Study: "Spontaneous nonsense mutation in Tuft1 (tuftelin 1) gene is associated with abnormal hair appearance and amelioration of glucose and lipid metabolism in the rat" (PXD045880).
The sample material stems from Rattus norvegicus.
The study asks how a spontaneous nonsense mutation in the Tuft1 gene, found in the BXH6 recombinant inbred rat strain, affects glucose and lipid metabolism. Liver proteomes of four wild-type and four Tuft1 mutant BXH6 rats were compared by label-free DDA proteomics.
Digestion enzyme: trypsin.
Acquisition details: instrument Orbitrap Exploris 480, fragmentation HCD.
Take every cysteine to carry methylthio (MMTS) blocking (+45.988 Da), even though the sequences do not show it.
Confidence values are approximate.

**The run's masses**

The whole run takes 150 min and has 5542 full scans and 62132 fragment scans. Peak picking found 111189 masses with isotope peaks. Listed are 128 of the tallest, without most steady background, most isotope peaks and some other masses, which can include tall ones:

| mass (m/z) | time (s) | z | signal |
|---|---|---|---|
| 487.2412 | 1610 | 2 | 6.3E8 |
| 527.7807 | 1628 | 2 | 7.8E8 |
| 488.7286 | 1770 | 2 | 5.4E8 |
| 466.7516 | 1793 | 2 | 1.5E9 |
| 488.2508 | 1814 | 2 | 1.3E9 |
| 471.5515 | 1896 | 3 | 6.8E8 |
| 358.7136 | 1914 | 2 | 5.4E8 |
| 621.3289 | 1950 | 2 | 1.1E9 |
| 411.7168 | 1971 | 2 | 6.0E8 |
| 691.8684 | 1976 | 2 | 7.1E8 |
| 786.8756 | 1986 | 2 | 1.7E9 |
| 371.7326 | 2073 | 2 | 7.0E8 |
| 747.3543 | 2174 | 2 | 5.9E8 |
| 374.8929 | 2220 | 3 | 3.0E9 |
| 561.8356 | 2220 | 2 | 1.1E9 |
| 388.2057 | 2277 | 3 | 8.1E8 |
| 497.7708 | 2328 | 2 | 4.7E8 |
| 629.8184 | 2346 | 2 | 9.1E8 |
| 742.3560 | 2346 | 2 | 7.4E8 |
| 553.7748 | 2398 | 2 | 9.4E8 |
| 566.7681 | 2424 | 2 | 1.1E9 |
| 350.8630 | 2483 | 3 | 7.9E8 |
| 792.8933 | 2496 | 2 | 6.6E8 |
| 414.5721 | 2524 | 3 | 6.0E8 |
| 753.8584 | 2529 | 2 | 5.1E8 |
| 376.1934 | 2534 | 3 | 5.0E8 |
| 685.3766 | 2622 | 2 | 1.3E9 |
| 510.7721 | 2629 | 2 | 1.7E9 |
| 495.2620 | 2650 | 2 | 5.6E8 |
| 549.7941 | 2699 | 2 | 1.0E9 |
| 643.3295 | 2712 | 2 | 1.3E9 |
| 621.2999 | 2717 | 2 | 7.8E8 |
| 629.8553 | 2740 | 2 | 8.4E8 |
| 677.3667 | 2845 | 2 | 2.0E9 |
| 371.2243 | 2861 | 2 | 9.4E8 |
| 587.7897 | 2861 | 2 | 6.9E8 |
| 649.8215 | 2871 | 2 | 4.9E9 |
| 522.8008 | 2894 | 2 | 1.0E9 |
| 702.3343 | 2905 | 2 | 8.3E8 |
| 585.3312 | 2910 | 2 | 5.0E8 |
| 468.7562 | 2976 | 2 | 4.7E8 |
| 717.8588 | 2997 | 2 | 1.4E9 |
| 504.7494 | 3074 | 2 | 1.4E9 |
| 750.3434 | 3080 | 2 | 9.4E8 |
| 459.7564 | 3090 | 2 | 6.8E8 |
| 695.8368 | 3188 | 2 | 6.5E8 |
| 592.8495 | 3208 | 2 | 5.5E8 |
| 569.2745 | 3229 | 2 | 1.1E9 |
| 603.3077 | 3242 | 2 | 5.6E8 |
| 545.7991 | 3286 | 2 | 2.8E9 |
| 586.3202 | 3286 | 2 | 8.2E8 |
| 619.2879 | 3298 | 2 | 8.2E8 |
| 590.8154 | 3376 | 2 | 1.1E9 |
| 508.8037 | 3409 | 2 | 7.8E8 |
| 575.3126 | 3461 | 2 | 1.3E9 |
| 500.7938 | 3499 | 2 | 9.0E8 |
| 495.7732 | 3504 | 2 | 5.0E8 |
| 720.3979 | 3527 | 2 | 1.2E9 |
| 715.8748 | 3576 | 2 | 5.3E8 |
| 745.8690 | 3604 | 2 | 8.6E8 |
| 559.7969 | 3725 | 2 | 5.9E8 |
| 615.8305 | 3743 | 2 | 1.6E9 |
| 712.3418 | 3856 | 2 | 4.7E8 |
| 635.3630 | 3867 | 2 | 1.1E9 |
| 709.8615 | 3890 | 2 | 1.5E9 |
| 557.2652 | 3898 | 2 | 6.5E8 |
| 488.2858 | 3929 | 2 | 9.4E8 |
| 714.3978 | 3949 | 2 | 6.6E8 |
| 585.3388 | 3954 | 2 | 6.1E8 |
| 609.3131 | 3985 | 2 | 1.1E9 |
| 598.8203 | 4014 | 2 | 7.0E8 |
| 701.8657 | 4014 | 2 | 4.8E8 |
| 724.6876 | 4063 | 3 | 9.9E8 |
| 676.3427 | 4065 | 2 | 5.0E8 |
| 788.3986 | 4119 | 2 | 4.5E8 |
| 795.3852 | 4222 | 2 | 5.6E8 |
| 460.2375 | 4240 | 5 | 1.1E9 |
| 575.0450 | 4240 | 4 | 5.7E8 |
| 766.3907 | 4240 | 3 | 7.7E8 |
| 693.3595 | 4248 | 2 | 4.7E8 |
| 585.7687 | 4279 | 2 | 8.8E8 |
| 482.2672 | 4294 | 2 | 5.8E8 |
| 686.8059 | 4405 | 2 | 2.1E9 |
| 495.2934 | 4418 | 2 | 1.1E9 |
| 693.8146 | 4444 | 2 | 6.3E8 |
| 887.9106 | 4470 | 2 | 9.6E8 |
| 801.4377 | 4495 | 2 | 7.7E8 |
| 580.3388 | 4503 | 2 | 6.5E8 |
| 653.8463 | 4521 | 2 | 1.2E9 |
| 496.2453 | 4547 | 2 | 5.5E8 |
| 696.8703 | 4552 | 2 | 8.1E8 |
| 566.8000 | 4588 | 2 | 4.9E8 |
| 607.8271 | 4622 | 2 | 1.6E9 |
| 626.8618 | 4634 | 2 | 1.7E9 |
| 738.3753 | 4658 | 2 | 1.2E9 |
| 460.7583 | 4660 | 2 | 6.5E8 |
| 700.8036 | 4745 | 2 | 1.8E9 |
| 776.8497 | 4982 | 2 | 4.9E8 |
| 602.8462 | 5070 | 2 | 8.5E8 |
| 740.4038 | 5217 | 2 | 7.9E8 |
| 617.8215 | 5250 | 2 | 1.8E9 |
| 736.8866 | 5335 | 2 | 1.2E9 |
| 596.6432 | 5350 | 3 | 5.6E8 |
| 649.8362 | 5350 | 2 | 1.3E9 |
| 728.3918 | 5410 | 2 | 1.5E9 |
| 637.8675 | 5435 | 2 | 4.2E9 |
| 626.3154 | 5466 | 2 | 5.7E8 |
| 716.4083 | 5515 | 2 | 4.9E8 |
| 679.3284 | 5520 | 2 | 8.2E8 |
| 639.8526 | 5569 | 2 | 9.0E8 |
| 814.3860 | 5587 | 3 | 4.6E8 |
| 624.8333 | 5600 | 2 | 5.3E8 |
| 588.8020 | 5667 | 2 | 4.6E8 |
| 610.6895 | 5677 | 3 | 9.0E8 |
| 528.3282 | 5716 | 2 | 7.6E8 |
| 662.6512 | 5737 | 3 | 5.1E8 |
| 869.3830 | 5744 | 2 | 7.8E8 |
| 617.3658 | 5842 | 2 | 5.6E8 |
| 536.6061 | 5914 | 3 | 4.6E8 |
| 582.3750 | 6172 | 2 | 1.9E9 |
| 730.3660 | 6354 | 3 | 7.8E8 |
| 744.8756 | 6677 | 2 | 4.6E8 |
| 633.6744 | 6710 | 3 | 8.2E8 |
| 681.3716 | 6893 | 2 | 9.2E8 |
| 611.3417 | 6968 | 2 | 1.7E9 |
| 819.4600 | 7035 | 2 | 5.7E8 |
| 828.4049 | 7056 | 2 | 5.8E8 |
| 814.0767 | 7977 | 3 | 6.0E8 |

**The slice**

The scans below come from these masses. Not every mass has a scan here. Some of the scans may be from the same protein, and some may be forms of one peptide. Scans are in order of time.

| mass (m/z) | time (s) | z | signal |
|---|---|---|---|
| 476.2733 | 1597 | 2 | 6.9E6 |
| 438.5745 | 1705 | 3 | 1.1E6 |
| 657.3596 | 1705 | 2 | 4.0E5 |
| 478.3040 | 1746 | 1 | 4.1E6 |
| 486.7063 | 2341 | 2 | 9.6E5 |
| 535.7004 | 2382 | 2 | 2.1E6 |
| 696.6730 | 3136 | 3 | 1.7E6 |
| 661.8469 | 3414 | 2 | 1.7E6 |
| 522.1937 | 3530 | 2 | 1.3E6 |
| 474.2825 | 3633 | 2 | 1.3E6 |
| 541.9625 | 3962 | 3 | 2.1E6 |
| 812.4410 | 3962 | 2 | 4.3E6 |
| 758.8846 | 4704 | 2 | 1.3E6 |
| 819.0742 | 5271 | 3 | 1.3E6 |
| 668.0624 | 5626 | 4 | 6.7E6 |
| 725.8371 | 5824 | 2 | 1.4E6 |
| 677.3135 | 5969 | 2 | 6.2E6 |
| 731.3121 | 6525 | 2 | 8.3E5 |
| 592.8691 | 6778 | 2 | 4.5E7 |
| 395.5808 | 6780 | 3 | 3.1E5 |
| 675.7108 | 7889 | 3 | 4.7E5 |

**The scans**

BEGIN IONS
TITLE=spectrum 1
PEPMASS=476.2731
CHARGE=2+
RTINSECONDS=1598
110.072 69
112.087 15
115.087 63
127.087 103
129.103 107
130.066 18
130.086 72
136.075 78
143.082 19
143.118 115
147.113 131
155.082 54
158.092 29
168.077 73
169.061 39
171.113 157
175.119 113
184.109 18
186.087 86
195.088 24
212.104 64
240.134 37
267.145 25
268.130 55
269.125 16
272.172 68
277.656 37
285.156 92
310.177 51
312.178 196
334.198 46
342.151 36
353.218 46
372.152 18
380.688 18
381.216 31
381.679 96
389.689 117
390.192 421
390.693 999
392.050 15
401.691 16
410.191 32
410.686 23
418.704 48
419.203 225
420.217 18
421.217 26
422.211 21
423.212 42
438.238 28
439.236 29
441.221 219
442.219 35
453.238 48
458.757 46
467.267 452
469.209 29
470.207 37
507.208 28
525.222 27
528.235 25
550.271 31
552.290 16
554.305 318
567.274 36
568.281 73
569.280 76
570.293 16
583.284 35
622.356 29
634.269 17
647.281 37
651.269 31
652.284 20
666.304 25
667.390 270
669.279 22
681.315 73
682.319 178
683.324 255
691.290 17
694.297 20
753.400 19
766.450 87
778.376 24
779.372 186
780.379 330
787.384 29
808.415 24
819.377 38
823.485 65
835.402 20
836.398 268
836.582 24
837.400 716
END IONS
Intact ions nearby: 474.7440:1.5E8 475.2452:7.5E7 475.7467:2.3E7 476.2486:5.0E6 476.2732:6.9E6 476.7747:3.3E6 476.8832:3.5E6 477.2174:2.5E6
Best match: QGVLLEHR
How sure: high, 99%
Fragment annotation:
* 175.12 = y1+
* 312.18 = y2+
* 441.22 = y3+
* 554.31 = y4+
* 277.66 = y4++
* 667.39 = y5+
* 334.20 = y5++
* 823.49 = y7+
* 186.09 = b2+
* 285.16 = b3+
* 423.21 = y3-H2O+
* 168.08 = b2-H2O+
* 169.06 = b2-NH3+
* 267.15 = b3-H2O+
* 268.13 = b3-NH3+
* 381.22 = b4-NH3+
* 622.36 = b6-H2O+
* 158.09 = a2+
* 467.27 = parent-H2O++
* 110.07 = H immonium
* 112.09 = R-NH3 immonium

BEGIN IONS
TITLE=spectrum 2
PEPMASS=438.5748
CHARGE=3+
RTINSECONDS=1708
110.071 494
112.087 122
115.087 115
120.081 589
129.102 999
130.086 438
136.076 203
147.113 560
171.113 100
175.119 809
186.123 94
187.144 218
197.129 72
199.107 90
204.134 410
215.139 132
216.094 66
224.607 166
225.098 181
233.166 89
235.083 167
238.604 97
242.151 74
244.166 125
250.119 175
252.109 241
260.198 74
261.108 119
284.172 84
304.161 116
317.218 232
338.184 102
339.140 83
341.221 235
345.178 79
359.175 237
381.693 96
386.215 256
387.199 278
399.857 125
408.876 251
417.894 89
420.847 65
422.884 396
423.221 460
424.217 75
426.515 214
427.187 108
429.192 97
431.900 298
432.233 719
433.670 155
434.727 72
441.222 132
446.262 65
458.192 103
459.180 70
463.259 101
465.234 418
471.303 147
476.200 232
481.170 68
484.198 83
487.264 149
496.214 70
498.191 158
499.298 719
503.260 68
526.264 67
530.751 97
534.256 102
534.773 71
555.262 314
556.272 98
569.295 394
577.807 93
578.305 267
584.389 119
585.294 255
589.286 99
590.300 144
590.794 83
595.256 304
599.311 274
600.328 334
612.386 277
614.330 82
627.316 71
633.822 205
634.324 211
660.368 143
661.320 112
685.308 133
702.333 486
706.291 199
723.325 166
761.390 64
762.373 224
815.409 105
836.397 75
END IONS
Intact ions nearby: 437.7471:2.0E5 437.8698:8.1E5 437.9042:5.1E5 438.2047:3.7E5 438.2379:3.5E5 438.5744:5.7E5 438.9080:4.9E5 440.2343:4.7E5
Best match: RGTALIFNHER
How sure: high, 99%
Fragment annotation:
* 175.12 = y1+
* 304.16 = y2+
* 441.22 = y3+
* 555.26 = y4+
* 702.33 = y5+
* 815.41 = y6+
* 386.22 = b4+
* 499.30 = b5+
* 612.39 = b6+
* 685.31 = y5-NH3+
* 471.30 = a5+
* 584.39 = a6+
* 110.07 = H immonium
* 112.09 = R-NH3 immonium
* 120.08 = F immonium
Likely also present: NHSHLQCEIGK (3+), giving y1+ 147.11, y2+ 204.13, b2+ 252.11, y3+ 317.22, b3+ 339.14, y4+ 446.26, b4+ 476.20, b5+ 589.29, y5+ 595.26, y7+ 836.40

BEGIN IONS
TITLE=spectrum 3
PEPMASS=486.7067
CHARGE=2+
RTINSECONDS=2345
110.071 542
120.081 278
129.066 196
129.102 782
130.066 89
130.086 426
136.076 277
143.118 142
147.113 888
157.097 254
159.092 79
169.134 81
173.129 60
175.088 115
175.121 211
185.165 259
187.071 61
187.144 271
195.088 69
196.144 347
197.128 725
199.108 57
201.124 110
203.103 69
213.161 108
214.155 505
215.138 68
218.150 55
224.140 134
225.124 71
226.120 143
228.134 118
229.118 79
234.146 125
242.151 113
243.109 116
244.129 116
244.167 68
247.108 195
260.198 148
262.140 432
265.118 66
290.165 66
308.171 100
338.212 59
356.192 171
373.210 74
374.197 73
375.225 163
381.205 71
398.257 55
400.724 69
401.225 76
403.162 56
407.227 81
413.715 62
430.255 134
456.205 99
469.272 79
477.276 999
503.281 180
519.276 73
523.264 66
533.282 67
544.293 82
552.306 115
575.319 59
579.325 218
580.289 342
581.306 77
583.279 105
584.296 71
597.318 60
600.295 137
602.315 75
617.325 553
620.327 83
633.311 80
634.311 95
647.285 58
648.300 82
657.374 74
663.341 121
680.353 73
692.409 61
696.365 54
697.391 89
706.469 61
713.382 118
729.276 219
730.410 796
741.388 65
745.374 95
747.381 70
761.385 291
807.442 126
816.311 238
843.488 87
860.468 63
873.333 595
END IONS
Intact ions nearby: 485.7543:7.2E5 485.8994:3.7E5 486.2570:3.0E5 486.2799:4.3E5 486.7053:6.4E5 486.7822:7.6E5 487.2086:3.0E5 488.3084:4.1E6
Best match: VGSCGFNSR
How sure: high, 99%
Fragment annotation:
* 175.12 = y1+
* 523.26 = y4+
* 580.29 = y5+
* 729.28 = y6+
* 816.31 = y7+
* 873.33 = y8+
* 157.10 = b2+
* 244.13 = b3+
* 226.12 = b3-H2O+
* 129.10 = a2+
* 120.08 = F immonium

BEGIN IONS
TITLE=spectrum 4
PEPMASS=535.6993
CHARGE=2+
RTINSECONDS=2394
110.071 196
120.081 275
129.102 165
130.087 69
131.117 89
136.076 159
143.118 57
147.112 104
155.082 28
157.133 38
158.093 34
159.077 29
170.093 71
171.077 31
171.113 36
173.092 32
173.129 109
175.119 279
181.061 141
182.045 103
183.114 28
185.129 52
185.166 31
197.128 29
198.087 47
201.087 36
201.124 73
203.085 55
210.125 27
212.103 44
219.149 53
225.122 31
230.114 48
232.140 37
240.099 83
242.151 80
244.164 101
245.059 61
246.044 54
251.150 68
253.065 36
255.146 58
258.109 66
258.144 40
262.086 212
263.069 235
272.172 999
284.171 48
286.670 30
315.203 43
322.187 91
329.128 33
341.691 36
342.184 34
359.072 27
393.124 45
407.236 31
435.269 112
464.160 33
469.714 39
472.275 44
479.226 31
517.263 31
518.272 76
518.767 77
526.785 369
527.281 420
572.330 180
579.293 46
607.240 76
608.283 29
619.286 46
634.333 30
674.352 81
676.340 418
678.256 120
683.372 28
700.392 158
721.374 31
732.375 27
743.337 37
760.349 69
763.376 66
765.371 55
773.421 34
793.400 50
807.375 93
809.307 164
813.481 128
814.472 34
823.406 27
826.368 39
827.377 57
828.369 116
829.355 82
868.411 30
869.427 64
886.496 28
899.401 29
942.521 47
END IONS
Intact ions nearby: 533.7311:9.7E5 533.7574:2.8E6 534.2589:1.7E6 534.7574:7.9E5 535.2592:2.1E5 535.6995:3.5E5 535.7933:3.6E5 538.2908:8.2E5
Best match: NM(ox)MAACDPR
How sure: high, 99%
Fragment annotation:
* 175.12 = y1+
* 272.17 = y2+
* 607.24 = y5+
* 809.31 = y7+
* 262.09 = b2+
* 393.12 = b3+
* 464.16 = b4+
* 158.09 = y1-NH3+
* 255.15 = y2-NH3+
* 198.09 = b2-CH4SO+
* 245.06 = b2-NH3+
* 329.13 = b3-CH4SO+

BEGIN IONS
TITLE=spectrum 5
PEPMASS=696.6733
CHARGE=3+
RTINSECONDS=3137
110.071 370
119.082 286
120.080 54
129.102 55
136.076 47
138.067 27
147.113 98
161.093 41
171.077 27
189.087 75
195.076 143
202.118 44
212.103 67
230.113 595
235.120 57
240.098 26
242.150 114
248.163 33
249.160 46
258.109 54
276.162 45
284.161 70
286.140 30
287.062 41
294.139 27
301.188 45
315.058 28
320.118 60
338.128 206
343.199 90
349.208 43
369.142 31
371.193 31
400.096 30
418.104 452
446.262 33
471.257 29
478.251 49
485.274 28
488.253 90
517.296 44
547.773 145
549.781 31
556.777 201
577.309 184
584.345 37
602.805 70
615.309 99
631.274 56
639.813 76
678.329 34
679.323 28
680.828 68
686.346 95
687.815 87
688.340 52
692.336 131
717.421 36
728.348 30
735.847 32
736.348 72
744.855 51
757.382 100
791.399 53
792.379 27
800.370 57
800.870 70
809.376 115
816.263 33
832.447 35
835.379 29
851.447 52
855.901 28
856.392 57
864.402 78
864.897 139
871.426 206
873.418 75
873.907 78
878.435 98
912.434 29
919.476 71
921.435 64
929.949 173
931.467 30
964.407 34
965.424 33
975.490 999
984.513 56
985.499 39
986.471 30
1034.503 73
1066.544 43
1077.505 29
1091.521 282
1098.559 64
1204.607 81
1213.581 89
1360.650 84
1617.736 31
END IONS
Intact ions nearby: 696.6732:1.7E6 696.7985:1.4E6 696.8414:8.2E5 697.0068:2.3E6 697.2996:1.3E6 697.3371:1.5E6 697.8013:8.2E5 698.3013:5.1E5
Best match: TQLQEQFDNLNAAHETTK
How sure: high, 99%
Fragment annotation:
* 147.11 = y1+
* 248.16 = y2+
* 349.21 = y3+
* 478.25 = y4+
* 615.31 = y5+
* 686.35 = y6+
* 757.38 = y7+
* 871.43 = y8+
* 984.51 = y9+
* 1098.56 = y10+
* 549.78 = y10++
* 1213.58 = y11+
* 1360.65 = y12+
* 680.83 = y12++
* 744.86 = y13++
* 1617.74 = y14+
* 809.38 = y14++
* 929.95 = y16++
* 230.11 = b2+
* 343.20 = b3+
* 471.26 = b4+
* 129.10 = y1-H2O+
* 735.85 = y13-H2O++
* 736.35 = y13-NH3++
* 800.37 = y14-H2O++
* 800.87 = y14-NH3++
* 864.40 = y15-H2O++
* 864.90 = y15-NH3++
* 921.44 = y16-NH3++
* 212.10 = b2-H2O+
* 202.12 = a2+
* 371.19 = int LQE
* 110.07 = H immonium
* 120.08 = F immonium
Likely also present: MCHPSVDGFTPR (2+), giving b3+ 418.10, y5+ 577.31, y6+ 692.34, y7+ 791.40, y8+ 878.44, y9+ 975.49

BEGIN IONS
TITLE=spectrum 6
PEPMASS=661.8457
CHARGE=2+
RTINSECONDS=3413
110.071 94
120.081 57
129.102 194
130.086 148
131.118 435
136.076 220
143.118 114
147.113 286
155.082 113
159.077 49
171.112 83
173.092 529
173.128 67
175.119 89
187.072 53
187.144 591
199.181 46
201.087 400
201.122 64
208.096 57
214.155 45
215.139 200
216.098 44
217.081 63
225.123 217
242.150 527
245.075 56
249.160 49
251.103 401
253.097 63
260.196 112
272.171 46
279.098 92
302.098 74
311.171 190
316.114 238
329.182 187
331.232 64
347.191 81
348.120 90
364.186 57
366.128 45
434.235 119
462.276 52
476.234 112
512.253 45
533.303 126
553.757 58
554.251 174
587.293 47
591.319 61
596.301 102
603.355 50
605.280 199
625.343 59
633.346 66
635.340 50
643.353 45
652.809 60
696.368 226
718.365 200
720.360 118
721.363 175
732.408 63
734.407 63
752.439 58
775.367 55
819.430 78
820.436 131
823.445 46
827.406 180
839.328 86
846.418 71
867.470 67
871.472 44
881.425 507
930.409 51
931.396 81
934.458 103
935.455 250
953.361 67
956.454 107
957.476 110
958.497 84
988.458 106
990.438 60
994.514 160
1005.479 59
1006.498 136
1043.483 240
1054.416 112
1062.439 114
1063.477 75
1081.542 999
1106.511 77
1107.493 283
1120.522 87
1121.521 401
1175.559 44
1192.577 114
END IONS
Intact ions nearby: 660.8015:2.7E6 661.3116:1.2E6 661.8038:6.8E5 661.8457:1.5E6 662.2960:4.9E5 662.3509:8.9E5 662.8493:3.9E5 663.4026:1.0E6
Best match: LQSIYIEEAEK
How sure: high, 99%
Fragment annotation:
* 147.11 = y1+
* 347.19 = y3+
* 476.23 = y4+
* 605.28 = y5+
* 718.37 = y6+
* 881.43 = y7+
* 994.51 = y8+
* 1081.54 = y9+
* 242.15 = b2+
* 329.18 = b3+
* 129.10 = y1-H2O+
* 130.09 = y1-NH3+
* 1192.58 = y10-NH3+
* 596.30 = y10-H2O++
* 225.12 = b2-NH3+
* 311.17 = b3-H2O+
* 958.50 = b8-H2O+
* 214.16 = a2+
* 364.19 = int SIY
* 136.08 = Y immonium
Likely also present: AEDADVEEMALK (2+), giving b2+ 201.09, y2+ 260.20, b3+ 316.11, y3+ 331.23, y4+ 462.28, y5+ 591.32, y6+ 720.36, y7+ 819.43, y8+ 934.46, y10+ 1120.52

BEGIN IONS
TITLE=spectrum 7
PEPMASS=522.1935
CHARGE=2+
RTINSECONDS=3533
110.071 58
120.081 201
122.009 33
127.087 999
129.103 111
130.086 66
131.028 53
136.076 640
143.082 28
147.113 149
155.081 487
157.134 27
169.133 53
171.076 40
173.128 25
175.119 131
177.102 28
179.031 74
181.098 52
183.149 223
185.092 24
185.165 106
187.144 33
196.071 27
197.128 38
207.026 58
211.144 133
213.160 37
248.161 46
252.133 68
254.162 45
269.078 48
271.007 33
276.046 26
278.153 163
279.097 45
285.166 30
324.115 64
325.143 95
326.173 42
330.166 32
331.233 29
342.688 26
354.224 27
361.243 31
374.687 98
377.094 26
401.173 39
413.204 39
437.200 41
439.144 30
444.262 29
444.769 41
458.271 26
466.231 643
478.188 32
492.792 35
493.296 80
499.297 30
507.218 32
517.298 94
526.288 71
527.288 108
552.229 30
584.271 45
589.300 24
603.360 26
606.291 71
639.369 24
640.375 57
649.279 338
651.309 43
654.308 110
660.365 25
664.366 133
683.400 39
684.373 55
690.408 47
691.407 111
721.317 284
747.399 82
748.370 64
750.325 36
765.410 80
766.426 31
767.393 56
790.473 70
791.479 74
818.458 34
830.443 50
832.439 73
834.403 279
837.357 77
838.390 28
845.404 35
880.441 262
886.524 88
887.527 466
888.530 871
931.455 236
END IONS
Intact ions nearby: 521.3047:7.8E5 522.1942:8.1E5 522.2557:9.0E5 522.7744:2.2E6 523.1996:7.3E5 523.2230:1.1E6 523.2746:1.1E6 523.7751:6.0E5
Best match: GCSTPLCDR
How sure: fairly high, 90%
Fragment annotation:
* 175.12 = y1+
* 439.14 = y3+
* 552.23 = y4+
* 649.28 = y5+
* 325.14 = y5++
* 750.33 = y6+
* 837.36 = y7+
* 207.03 = b2+
* 276.05 = b3-H2O+
* 377.09 = b4-H2O+
* 179.03 = a2+
Likely also present: IPLDVNDMK (2+), giving y1+ 147.11, b2+ 211.14, y2+ 278.15, y5+ 606.29, y6+ 721.32, b7+ 767.39, y7+ 834.40, y8+ 931.46

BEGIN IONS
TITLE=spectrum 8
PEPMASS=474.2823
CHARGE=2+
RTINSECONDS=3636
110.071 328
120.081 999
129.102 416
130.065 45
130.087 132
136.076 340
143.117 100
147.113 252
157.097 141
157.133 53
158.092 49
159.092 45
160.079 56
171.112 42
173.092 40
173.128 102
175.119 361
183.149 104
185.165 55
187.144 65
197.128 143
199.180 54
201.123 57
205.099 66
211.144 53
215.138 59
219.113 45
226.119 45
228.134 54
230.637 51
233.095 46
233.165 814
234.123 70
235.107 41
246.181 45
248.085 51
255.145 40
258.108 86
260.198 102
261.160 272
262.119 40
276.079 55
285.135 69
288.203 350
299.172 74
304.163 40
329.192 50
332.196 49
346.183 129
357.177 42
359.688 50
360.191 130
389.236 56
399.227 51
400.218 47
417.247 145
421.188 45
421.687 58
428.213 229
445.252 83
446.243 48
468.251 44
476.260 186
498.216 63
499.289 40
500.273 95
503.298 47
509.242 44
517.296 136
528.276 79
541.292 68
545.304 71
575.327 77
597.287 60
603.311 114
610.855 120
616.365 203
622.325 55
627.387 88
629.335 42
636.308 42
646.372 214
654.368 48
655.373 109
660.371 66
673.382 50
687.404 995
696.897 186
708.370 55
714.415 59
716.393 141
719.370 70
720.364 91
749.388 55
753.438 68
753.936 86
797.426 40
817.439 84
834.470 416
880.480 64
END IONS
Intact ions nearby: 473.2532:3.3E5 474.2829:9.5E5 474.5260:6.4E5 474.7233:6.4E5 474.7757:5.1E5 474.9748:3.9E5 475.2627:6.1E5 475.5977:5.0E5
Best match: LFAVQEIK
How sure: high, 99%
Fragment annotation:
* 147.11 = y1+
* 260.20 = y2+
* 389.24 = y3+
* 517.30 = y4+
* 616.37 = y5+
* 687.40 = y6+
* 834.47 = y7+
* 261.16 = b2+
* 332.20 = b3+
* 129.10 = y1-H2O+
* 130.09 = y1-NH3+
* 499.29 = y4-H2O+
* 500.27 = y4-NH3+
* 817.44 = y7-NH3+
* 233.17 = a2+
* 299.17 = int AVQ
* 357.18 = int VQE
* 428.21 = int AVQE
* 120.08 = F immonium

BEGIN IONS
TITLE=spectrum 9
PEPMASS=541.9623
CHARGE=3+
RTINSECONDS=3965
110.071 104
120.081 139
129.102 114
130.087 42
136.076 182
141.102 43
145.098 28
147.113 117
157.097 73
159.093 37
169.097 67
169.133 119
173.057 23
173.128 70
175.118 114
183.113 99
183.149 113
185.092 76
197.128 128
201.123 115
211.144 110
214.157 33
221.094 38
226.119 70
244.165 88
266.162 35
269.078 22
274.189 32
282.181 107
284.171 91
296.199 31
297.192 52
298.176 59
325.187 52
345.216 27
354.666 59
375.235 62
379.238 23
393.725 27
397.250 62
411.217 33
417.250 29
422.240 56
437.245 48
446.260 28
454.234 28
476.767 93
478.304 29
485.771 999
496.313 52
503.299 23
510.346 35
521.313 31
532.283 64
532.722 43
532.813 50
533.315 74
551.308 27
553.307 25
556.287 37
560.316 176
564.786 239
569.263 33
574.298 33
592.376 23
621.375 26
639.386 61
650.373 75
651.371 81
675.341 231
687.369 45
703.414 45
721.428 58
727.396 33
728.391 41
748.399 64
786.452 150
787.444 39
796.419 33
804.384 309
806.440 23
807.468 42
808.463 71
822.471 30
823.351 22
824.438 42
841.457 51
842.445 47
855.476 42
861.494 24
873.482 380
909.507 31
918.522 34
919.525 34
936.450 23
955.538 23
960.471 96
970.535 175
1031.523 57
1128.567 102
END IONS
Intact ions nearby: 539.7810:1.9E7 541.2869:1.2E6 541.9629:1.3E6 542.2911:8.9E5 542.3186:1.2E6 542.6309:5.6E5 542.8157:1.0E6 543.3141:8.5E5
Best match: VTVPVPAGVEDGQTVR
How sure: high, 99%
Fragment annotation:
* 175.12 = y1+
* 274.19 = y2+
* 375.24 = y3+
* 503.30 = y4+
* 560.32 = y5+
* 675.34 = y6+
* 804.38 = y7+
* 960.47 = y9+
* 1031.52 = y10+
* 1128.57 = y11+
* 564.79 = y11++
* 201.12 = b2+
* 397.25 = b4+
* 496.31 = b5+
* 721.43 = b8+
* 183.11 = b2-H2O+
* 282.18 = b3-H2O+
* 379.24 = b4-H2O+
* 478.30 = b5-H2O+
* 703.41 = b8-H2O+
* 173.13 = a2+
* 226.12 = int PAG
* 296.20 = int VPV
* 298.18 = int TVP
* 325.19 = int VPAG
* 422.24 = int PVPAG
* 521.31 = int PVPAGV

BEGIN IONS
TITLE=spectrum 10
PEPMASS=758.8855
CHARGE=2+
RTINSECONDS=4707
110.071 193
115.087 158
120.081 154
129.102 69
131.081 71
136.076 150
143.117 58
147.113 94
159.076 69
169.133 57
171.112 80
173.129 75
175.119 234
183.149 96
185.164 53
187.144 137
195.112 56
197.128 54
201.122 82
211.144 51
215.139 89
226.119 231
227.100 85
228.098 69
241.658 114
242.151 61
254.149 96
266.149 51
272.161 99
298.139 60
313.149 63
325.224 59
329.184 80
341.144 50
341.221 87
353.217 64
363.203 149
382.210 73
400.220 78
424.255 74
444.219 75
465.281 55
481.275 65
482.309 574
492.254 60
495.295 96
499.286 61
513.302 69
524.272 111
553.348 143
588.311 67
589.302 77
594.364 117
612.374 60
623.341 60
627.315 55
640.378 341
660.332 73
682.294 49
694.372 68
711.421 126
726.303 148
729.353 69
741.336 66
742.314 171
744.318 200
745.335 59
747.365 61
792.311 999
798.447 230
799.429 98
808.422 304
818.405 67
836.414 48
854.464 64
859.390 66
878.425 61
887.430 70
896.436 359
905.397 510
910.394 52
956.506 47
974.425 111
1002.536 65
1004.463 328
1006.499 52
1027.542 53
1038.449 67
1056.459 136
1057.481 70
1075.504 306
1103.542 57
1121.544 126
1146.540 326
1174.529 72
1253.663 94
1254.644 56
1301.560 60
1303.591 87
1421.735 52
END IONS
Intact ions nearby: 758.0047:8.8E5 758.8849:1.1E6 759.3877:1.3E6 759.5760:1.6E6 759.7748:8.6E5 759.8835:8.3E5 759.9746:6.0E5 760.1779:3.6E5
Best match: IGTVAAVLPAGGCGER
How sure: high, 99%
Fragment annotation:
* 175.12 = y1+
* 792.31 = y8+
* 905.40 = y9+
* 1004.46 = y10+
* 1075.50 = y11+
* 1146.54 = y12+
* 171.11 = b2+
* 272.16 = b3+
* 513.30 = b6+
* 612.37 = b7+
* 1057.48 = y11-H2O+
* 254.15 = b3-H2O+
* 353.22 = b4-H2O+
* 424.26 = b5-H2O+
* 495.30 = b6-H2O+
* 594.36 = b7-H2O+
* 143.12 = a2+
* 226.12 = int PAG
* 242.15 = int VAA
* 329.18 = int GTVA
* 341.22 = int VAAV

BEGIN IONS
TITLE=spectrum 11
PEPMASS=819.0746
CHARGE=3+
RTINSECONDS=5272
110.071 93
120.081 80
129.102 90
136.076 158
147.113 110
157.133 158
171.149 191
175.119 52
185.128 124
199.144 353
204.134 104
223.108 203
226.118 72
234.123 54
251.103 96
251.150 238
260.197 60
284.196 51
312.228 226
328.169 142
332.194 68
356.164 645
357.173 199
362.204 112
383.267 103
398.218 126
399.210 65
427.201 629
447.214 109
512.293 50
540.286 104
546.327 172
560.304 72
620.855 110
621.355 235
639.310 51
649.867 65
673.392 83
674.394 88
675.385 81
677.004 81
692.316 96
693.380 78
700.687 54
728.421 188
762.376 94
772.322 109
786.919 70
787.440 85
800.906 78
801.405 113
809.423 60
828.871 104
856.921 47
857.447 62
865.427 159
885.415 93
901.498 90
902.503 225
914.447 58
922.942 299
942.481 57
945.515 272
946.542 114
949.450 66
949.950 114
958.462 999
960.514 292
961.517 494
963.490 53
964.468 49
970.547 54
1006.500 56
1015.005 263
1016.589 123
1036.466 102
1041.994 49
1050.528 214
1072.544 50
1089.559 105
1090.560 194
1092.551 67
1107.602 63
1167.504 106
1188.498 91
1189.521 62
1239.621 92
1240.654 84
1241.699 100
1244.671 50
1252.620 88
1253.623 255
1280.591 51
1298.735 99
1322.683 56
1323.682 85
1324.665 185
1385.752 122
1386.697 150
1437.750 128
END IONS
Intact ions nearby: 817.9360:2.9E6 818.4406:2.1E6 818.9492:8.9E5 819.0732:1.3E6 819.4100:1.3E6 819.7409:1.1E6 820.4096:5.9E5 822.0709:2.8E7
Best match: (pyro)-QMIAIADENQNHHLEPEEILK
How sure: high, 99%
Fragment annotation:
* 147.11 = y1+
* 260.20 = y2+
* 728.42 = y6+
* 970.55 = y8+
* 1107.60 = y9+
* 1244.67 = y10+
* 800.91 = y13++
* 865.43 = y14++
* 922.94 = y15++
* 958.46 = y16++
* 1015.01 = y17++
* 1050.53 = y18++
* 700.69 = y18+++
* 356.16 = b3+
* 427.20 = b4+
* 540.29 = b5+
* 129.10 = y1-H2O+
* 856.92 = y14-NH3++
* 949.45 = y16-H2O++
* 949.95 = y16-NH3++
* 1006.50 = y17-NH3++
* 328.17 = a3+
* 399.21 = a4+
* 512.29 = a5+
* 110.07 = H immonium
* 801.41 = y13++ iso1

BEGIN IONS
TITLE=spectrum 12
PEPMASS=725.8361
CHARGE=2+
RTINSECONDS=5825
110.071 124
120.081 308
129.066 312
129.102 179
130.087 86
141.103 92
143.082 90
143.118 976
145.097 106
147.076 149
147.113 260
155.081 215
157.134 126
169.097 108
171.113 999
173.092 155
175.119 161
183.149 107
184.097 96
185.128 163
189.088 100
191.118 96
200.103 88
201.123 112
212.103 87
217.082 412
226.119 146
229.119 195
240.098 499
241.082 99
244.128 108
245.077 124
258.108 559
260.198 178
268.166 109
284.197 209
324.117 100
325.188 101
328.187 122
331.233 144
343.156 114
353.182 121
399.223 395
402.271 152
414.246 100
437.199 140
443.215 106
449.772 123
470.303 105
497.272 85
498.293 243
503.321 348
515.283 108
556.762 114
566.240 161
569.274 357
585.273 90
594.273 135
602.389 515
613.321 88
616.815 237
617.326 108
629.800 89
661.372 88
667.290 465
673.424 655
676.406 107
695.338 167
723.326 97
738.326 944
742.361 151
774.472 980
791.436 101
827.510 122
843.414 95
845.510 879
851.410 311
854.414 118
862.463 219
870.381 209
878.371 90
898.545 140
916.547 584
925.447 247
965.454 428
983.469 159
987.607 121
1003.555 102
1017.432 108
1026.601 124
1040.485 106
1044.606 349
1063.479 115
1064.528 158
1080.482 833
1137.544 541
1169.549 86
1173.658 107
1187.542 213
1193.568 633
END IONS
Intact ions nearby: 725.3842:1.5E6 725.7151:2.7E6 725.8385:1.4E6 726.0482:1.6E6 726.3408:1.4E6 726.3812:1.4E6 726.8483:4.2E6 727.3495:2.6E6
Best match: EQIDNLATELCR
How sure: high, 99%
Fragment annotation:
* 175.12 = y1+
* 324.12 = y2+
* 437.20 = y3+
* 566.24 = y4+
* 667.29 = y5+
* 738.33 = y6+
* 851.41 = y7+
* 965.45 = y8+
* 1080.48 = y9+
* 1193.57 = y10+
* 258.11 = b2+
* 240.10 = b2-H2O+
* 241.08 = b2-NH3+
* 353.18 = b3-H2O+
* 695.34 = b6-H2O+

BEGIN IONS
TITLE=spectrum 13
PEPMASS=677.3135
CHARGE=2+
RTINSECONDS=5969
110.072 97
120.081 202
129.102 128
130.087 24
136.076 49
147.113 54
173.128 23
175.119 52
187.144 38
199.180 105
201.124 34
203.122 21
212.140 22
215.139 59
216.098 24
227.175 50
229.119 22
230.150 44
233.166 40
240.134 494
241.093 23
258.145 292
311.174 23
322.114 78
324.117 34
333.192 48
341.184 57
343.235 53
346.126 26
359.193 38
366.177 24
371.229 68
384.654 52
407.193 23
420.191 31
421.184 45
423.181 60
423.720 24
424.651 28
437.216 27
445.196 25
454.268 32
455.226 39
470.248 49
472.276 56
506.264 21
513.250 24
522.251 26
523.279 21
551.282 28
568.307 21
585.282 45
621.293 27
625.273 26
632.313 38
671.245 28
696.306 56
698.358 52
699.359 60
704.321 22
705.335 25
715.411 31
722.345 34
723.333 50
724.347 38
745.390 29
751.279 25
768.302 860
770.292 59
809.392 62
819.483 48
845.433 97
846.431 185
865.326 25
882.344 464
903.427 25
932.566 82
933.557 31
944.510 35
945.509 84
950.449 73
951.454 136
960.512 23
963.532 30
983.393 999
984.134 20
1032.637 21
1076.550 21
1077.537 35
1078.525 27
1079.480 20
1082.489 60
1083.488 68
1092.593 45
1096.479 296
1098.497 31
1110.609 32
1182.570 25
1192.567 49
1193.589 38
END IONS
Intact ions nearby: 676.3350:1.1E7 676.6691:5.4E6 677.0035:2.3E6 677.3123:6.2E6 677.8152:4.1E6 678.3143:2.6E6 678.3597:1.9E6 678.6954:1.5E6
Best match: GSIITNPCVVCR
How sure: high, 99%
Fragment annotation:
* 175.12 = y1+
* 324.12 = y2+
* 423.18 = y3+
* 522.25 = y4+
* 671.25 = y5+
* 768.30 = y6+
* 384.65 = y6++
* 882.34 = y7+
* 983.39 = y8+
* 1096.48 = y9+
* 258.15 = b3+
* 371.23 = b4+
* 472.28 = b5+
* 751.28 = y6-NH3+
* 865.33 = y7-NH3+
* 240.13 = b3-H2O+
* 454.27 = b5-H2O+
* 568.31 = b6-H2O+
* 230.15 = a3+
* 343.24 = a4+
* 173.13 = int SI-CO
* 187.14 = int IT-CO
* 199.18 = int II-CO
* 201.12 = int SI
* 215.14 = int IT
* 216.10 = int TN
* 227.18 = int II
* 346.13 = int PCV
* 445.20 = int PCVV

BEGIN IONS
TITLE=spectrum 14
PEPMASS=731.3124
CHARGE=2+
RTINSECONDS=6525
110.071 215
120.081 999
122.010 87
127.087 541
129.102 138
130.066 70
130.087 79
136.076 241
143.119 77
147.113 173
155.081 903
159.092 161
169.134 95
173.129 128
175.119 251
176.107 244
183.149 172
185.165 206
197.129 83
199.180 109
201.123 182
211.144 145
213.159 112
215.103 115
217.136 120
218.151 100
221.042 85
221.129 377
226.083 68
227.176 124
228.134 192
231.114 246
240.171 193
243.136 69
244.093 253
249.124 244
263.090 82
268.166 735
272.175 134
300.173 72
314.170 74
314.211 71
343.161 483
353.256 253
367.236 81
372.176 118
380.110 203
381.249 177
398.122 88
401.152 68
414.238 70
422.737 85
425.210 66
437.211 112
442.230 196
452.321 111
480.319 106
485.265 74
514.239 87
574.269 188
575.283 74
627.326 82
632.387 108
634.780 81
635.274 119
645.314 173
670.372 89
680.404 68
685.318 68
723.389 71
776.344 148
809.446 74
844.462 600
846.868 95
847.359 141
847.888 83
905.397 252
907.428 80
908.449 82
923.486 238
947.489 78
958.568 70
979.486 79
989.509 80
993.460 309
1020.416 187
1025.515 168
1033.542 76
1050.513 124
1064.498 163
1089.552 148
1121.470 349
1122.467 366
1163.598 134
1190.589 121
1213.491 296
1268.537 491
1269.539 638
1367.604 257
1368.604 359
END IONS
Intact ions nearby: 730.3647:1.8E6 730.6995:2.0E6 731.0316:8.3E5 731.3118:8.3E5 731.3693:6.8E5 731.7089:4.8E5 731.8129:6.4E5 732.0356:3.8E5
Best match: FTCACPDGMLLAK
How sure: high, 99%
Fragment annotation:
* 147.11 = y1+
* 218.15 = y2+
* 632.39 = y6+
* 844.46 = y8+
* 422.74 = y8++
* 993.46 = y9+
* 1064.50 = y10+
* 1213.49 = y11+
* 249.12 = b2+
* 398.12 = b3+
* 129.10 = y1-H2O+
* 130.09 = y1-NH3+
* 201.12 = y2-NH3+
* 314.21 = y3-NH3+
* 231.11 = b2-H2O+
* 380.11 = b3-H2O+
* 221.13 = a2+
* 401.15 = int PDGM
* 514.24 = int PDGML
* 120.08 = F immonium

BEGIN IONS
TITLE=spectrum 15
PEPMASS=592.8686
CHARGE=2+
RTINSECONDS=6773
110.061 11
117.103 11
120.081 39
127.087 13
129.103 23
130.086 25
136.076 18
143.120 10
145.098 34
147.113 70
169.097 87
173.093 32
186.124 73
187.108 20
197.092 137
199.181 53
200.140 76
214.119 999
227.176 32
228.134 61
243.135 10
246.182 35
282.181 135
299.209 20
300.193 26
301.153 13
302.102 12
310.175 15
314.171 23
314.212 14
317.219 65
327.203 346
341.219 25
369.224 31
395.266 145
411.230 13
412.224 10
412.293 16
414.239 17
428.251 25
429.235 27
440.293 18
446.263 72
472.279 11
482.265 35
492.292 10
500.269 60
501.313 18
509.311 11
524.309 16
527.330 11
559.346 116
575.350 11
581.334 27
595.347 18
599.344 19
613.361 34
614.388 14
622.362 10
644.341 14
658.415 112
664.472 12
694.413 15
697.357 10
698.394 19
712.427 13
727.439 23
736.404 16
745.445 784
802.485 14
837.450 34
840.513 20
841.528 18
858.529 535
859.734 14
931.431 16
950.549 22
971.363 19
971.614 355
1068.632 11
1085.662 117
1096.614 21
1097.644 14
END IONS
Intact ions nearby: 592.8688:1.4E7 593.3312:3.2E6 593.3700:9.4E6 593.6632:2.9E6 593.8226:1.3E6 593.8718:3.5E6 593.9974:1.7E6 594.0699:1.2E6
Best match: VNLLSVLEAVK
How sure: high, 99%
Fragment annotation:
* 147.11 = y1+
* 246.18 = y2+
* 317.22 = y3+
* 446.26 = y4+
* 559.35 = y5+
* 658.42 = y6+
* 745.45 = y7+
* 858.53 = y8+
* 971.61 = y9+
* 1085.66 = y10+
* 214.12 = b2+
* 327.20 = b3+
* 129.10 = y1-H2O+
* 130.09 = y1-NH3+
* 300.19 = y3-NH3+
* 428.25 = y4-H2O+
* 429.24 = y4-NH3+
* 727.44 = y7-H2O+
* 840.51 = y8-H2O+
* 1068.63 = y10-NH3+
* 197.09 = b2-NH3+
* 310.18 = b3-NH3+
* 509.31 = b5-H2O+
* 186.12 = a2+
* 299.21 = a3+
* 169.10 = int SV-H2O
* 187.11 = int SV
* 199.18 = int LL-CO
* 200.14 = int NL-CO
* 227.18 = int LL
* 228.13 = int NL
* 243.14 = int LE
* 314.17 = int LEA
* 341.22 = int NLL

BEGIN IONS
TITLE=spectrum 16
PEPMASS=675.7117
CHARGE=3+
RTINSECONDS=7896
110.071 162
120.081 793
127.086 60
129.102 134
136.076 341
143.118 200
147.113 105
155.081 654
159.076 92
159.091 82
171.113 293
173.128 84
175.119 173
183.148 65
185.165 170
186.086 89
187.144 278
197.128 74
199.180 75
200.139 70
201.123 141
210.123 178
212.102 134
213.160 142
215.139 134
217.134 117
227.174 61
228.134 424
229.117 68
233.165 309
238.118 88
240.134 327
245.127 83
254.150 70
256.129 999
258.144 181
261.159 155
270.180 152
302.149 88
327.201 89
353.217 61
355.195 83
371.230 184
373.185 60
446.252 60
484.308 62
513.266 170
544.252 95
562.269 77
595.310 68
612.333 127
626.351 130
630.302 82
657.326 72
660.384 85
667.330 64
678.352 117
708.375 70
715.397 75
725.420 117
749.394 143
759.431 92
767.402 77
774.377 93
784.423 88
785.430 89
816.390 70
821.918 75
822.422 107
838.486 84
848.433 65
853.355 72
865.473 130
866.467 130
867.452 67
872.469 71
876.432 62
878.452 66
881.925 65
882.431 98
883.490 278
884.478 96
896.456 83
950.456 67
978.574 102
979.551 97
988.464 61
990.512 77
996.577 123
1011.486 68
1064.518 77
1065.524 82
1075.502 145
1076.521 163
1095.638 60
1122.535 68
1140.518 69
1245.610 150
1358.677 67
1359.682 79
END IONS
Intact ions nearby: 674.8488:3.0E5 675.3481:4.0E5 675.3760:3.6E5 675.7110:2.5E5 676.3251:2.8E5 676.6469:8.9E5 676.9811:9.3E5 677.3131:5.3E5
Best match: VAVIGAGVIGLSTALCIHER
How sure: fairly high, 90%
Fragment annotation:
* 175.12 = y1+
* 816.39 = y6+
* 988.46 = y8+
* 1075.50 = y9+
* 1245.61 = y11+
* 1358.68 = y12+
* 821.92 = y16++
* 878.45 = y17++
* 171.11 = b2+
* 270.18 = b3+
* 749.39 = y14-NH3++
* 784.42 = y15-H2O++
* 143.12 = a2+
* 110.07 = H immonium
* 822.42 = y16++ iso1
* 1359.68 = y12+ iso1

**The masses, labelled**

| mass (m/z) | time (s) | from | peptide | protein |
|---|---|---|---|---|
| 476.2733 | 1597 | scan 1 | QGVLLEHR | Prxl2a |
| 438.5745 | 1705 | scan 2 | RGTALIFNHER | Casp6 |
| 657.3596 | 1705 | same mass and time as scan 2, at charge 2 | RGTALIFNHER | Casp6 |
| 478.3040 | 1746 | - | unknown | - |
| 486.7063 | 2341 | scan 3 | VGSCGFNSR | Slc27a1 |
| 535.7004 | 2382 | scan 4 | NM(ox)MAACDPR | Tubb4b (or a close relative) |
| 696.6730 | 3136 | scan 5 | TQLQEQFDNLNAAHETTK | Mtus1 |
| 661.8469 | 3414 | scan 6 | LQSIYIEEAEK | Mtus1 |
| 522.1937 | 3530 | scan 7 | GCSTPLCDR | Acsl3 |
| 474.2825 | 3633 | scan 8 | LFAVQEIK | Cyp7a1 |
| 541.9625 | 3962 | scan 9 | VTVPVPAGVEDGQTVR | Dnaja3 |
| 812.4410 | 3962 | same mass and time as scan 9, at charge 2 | VTVPVPAGVEDGQTVR | Dnaja3 |
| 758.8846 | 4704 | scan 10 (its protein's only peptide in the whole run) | IGTVAAVLPAGGCGER | Crppa (rests on one peptide) |
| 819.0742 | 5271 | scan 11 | (pyro)-QMIAIADENQNHHLEPEEILK | Sdf4 |
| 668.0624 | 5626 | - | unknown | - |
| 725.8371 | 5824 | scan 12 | EQIDNLATELCR | Snapin |
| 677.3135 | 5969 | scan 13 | GSIITNPCVVCR | Dnaja3 |
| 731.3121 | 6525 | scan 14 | FTCACPDGMLLAK | Ldlr |
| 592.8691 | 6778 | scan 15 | VNLLSVLEAVK | Prxl2a |
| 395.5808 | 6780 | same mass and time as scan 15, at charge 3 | VNLLSVLEAVK | Prxl2a |
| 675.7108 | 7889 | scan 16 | VAVIGAGVIGLSTALCIHER | Dao |

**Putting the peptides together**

- Scans 1 and 15: 2 peptides of Peroxiredoxin-like 2A (Prxl2a, Q6AXX6). These scans cover residues 192-199 and 207-217 of its 229 residues.
- Scans 5 and 6: 2 peptides of Microtubule-associated tumor suppressor 1 homolog (Mtus1, Q6IMY1). These scans cover residues 188-198 and 201-218 of its 440 residues.
- Scans 9 and 13: 2 peptides of DnaJ homolog subfamily A member 3, mitochondrial (Dnaja3, A6K4R9). These scans cover residues 282-293 and 304-319 of its 480 residues.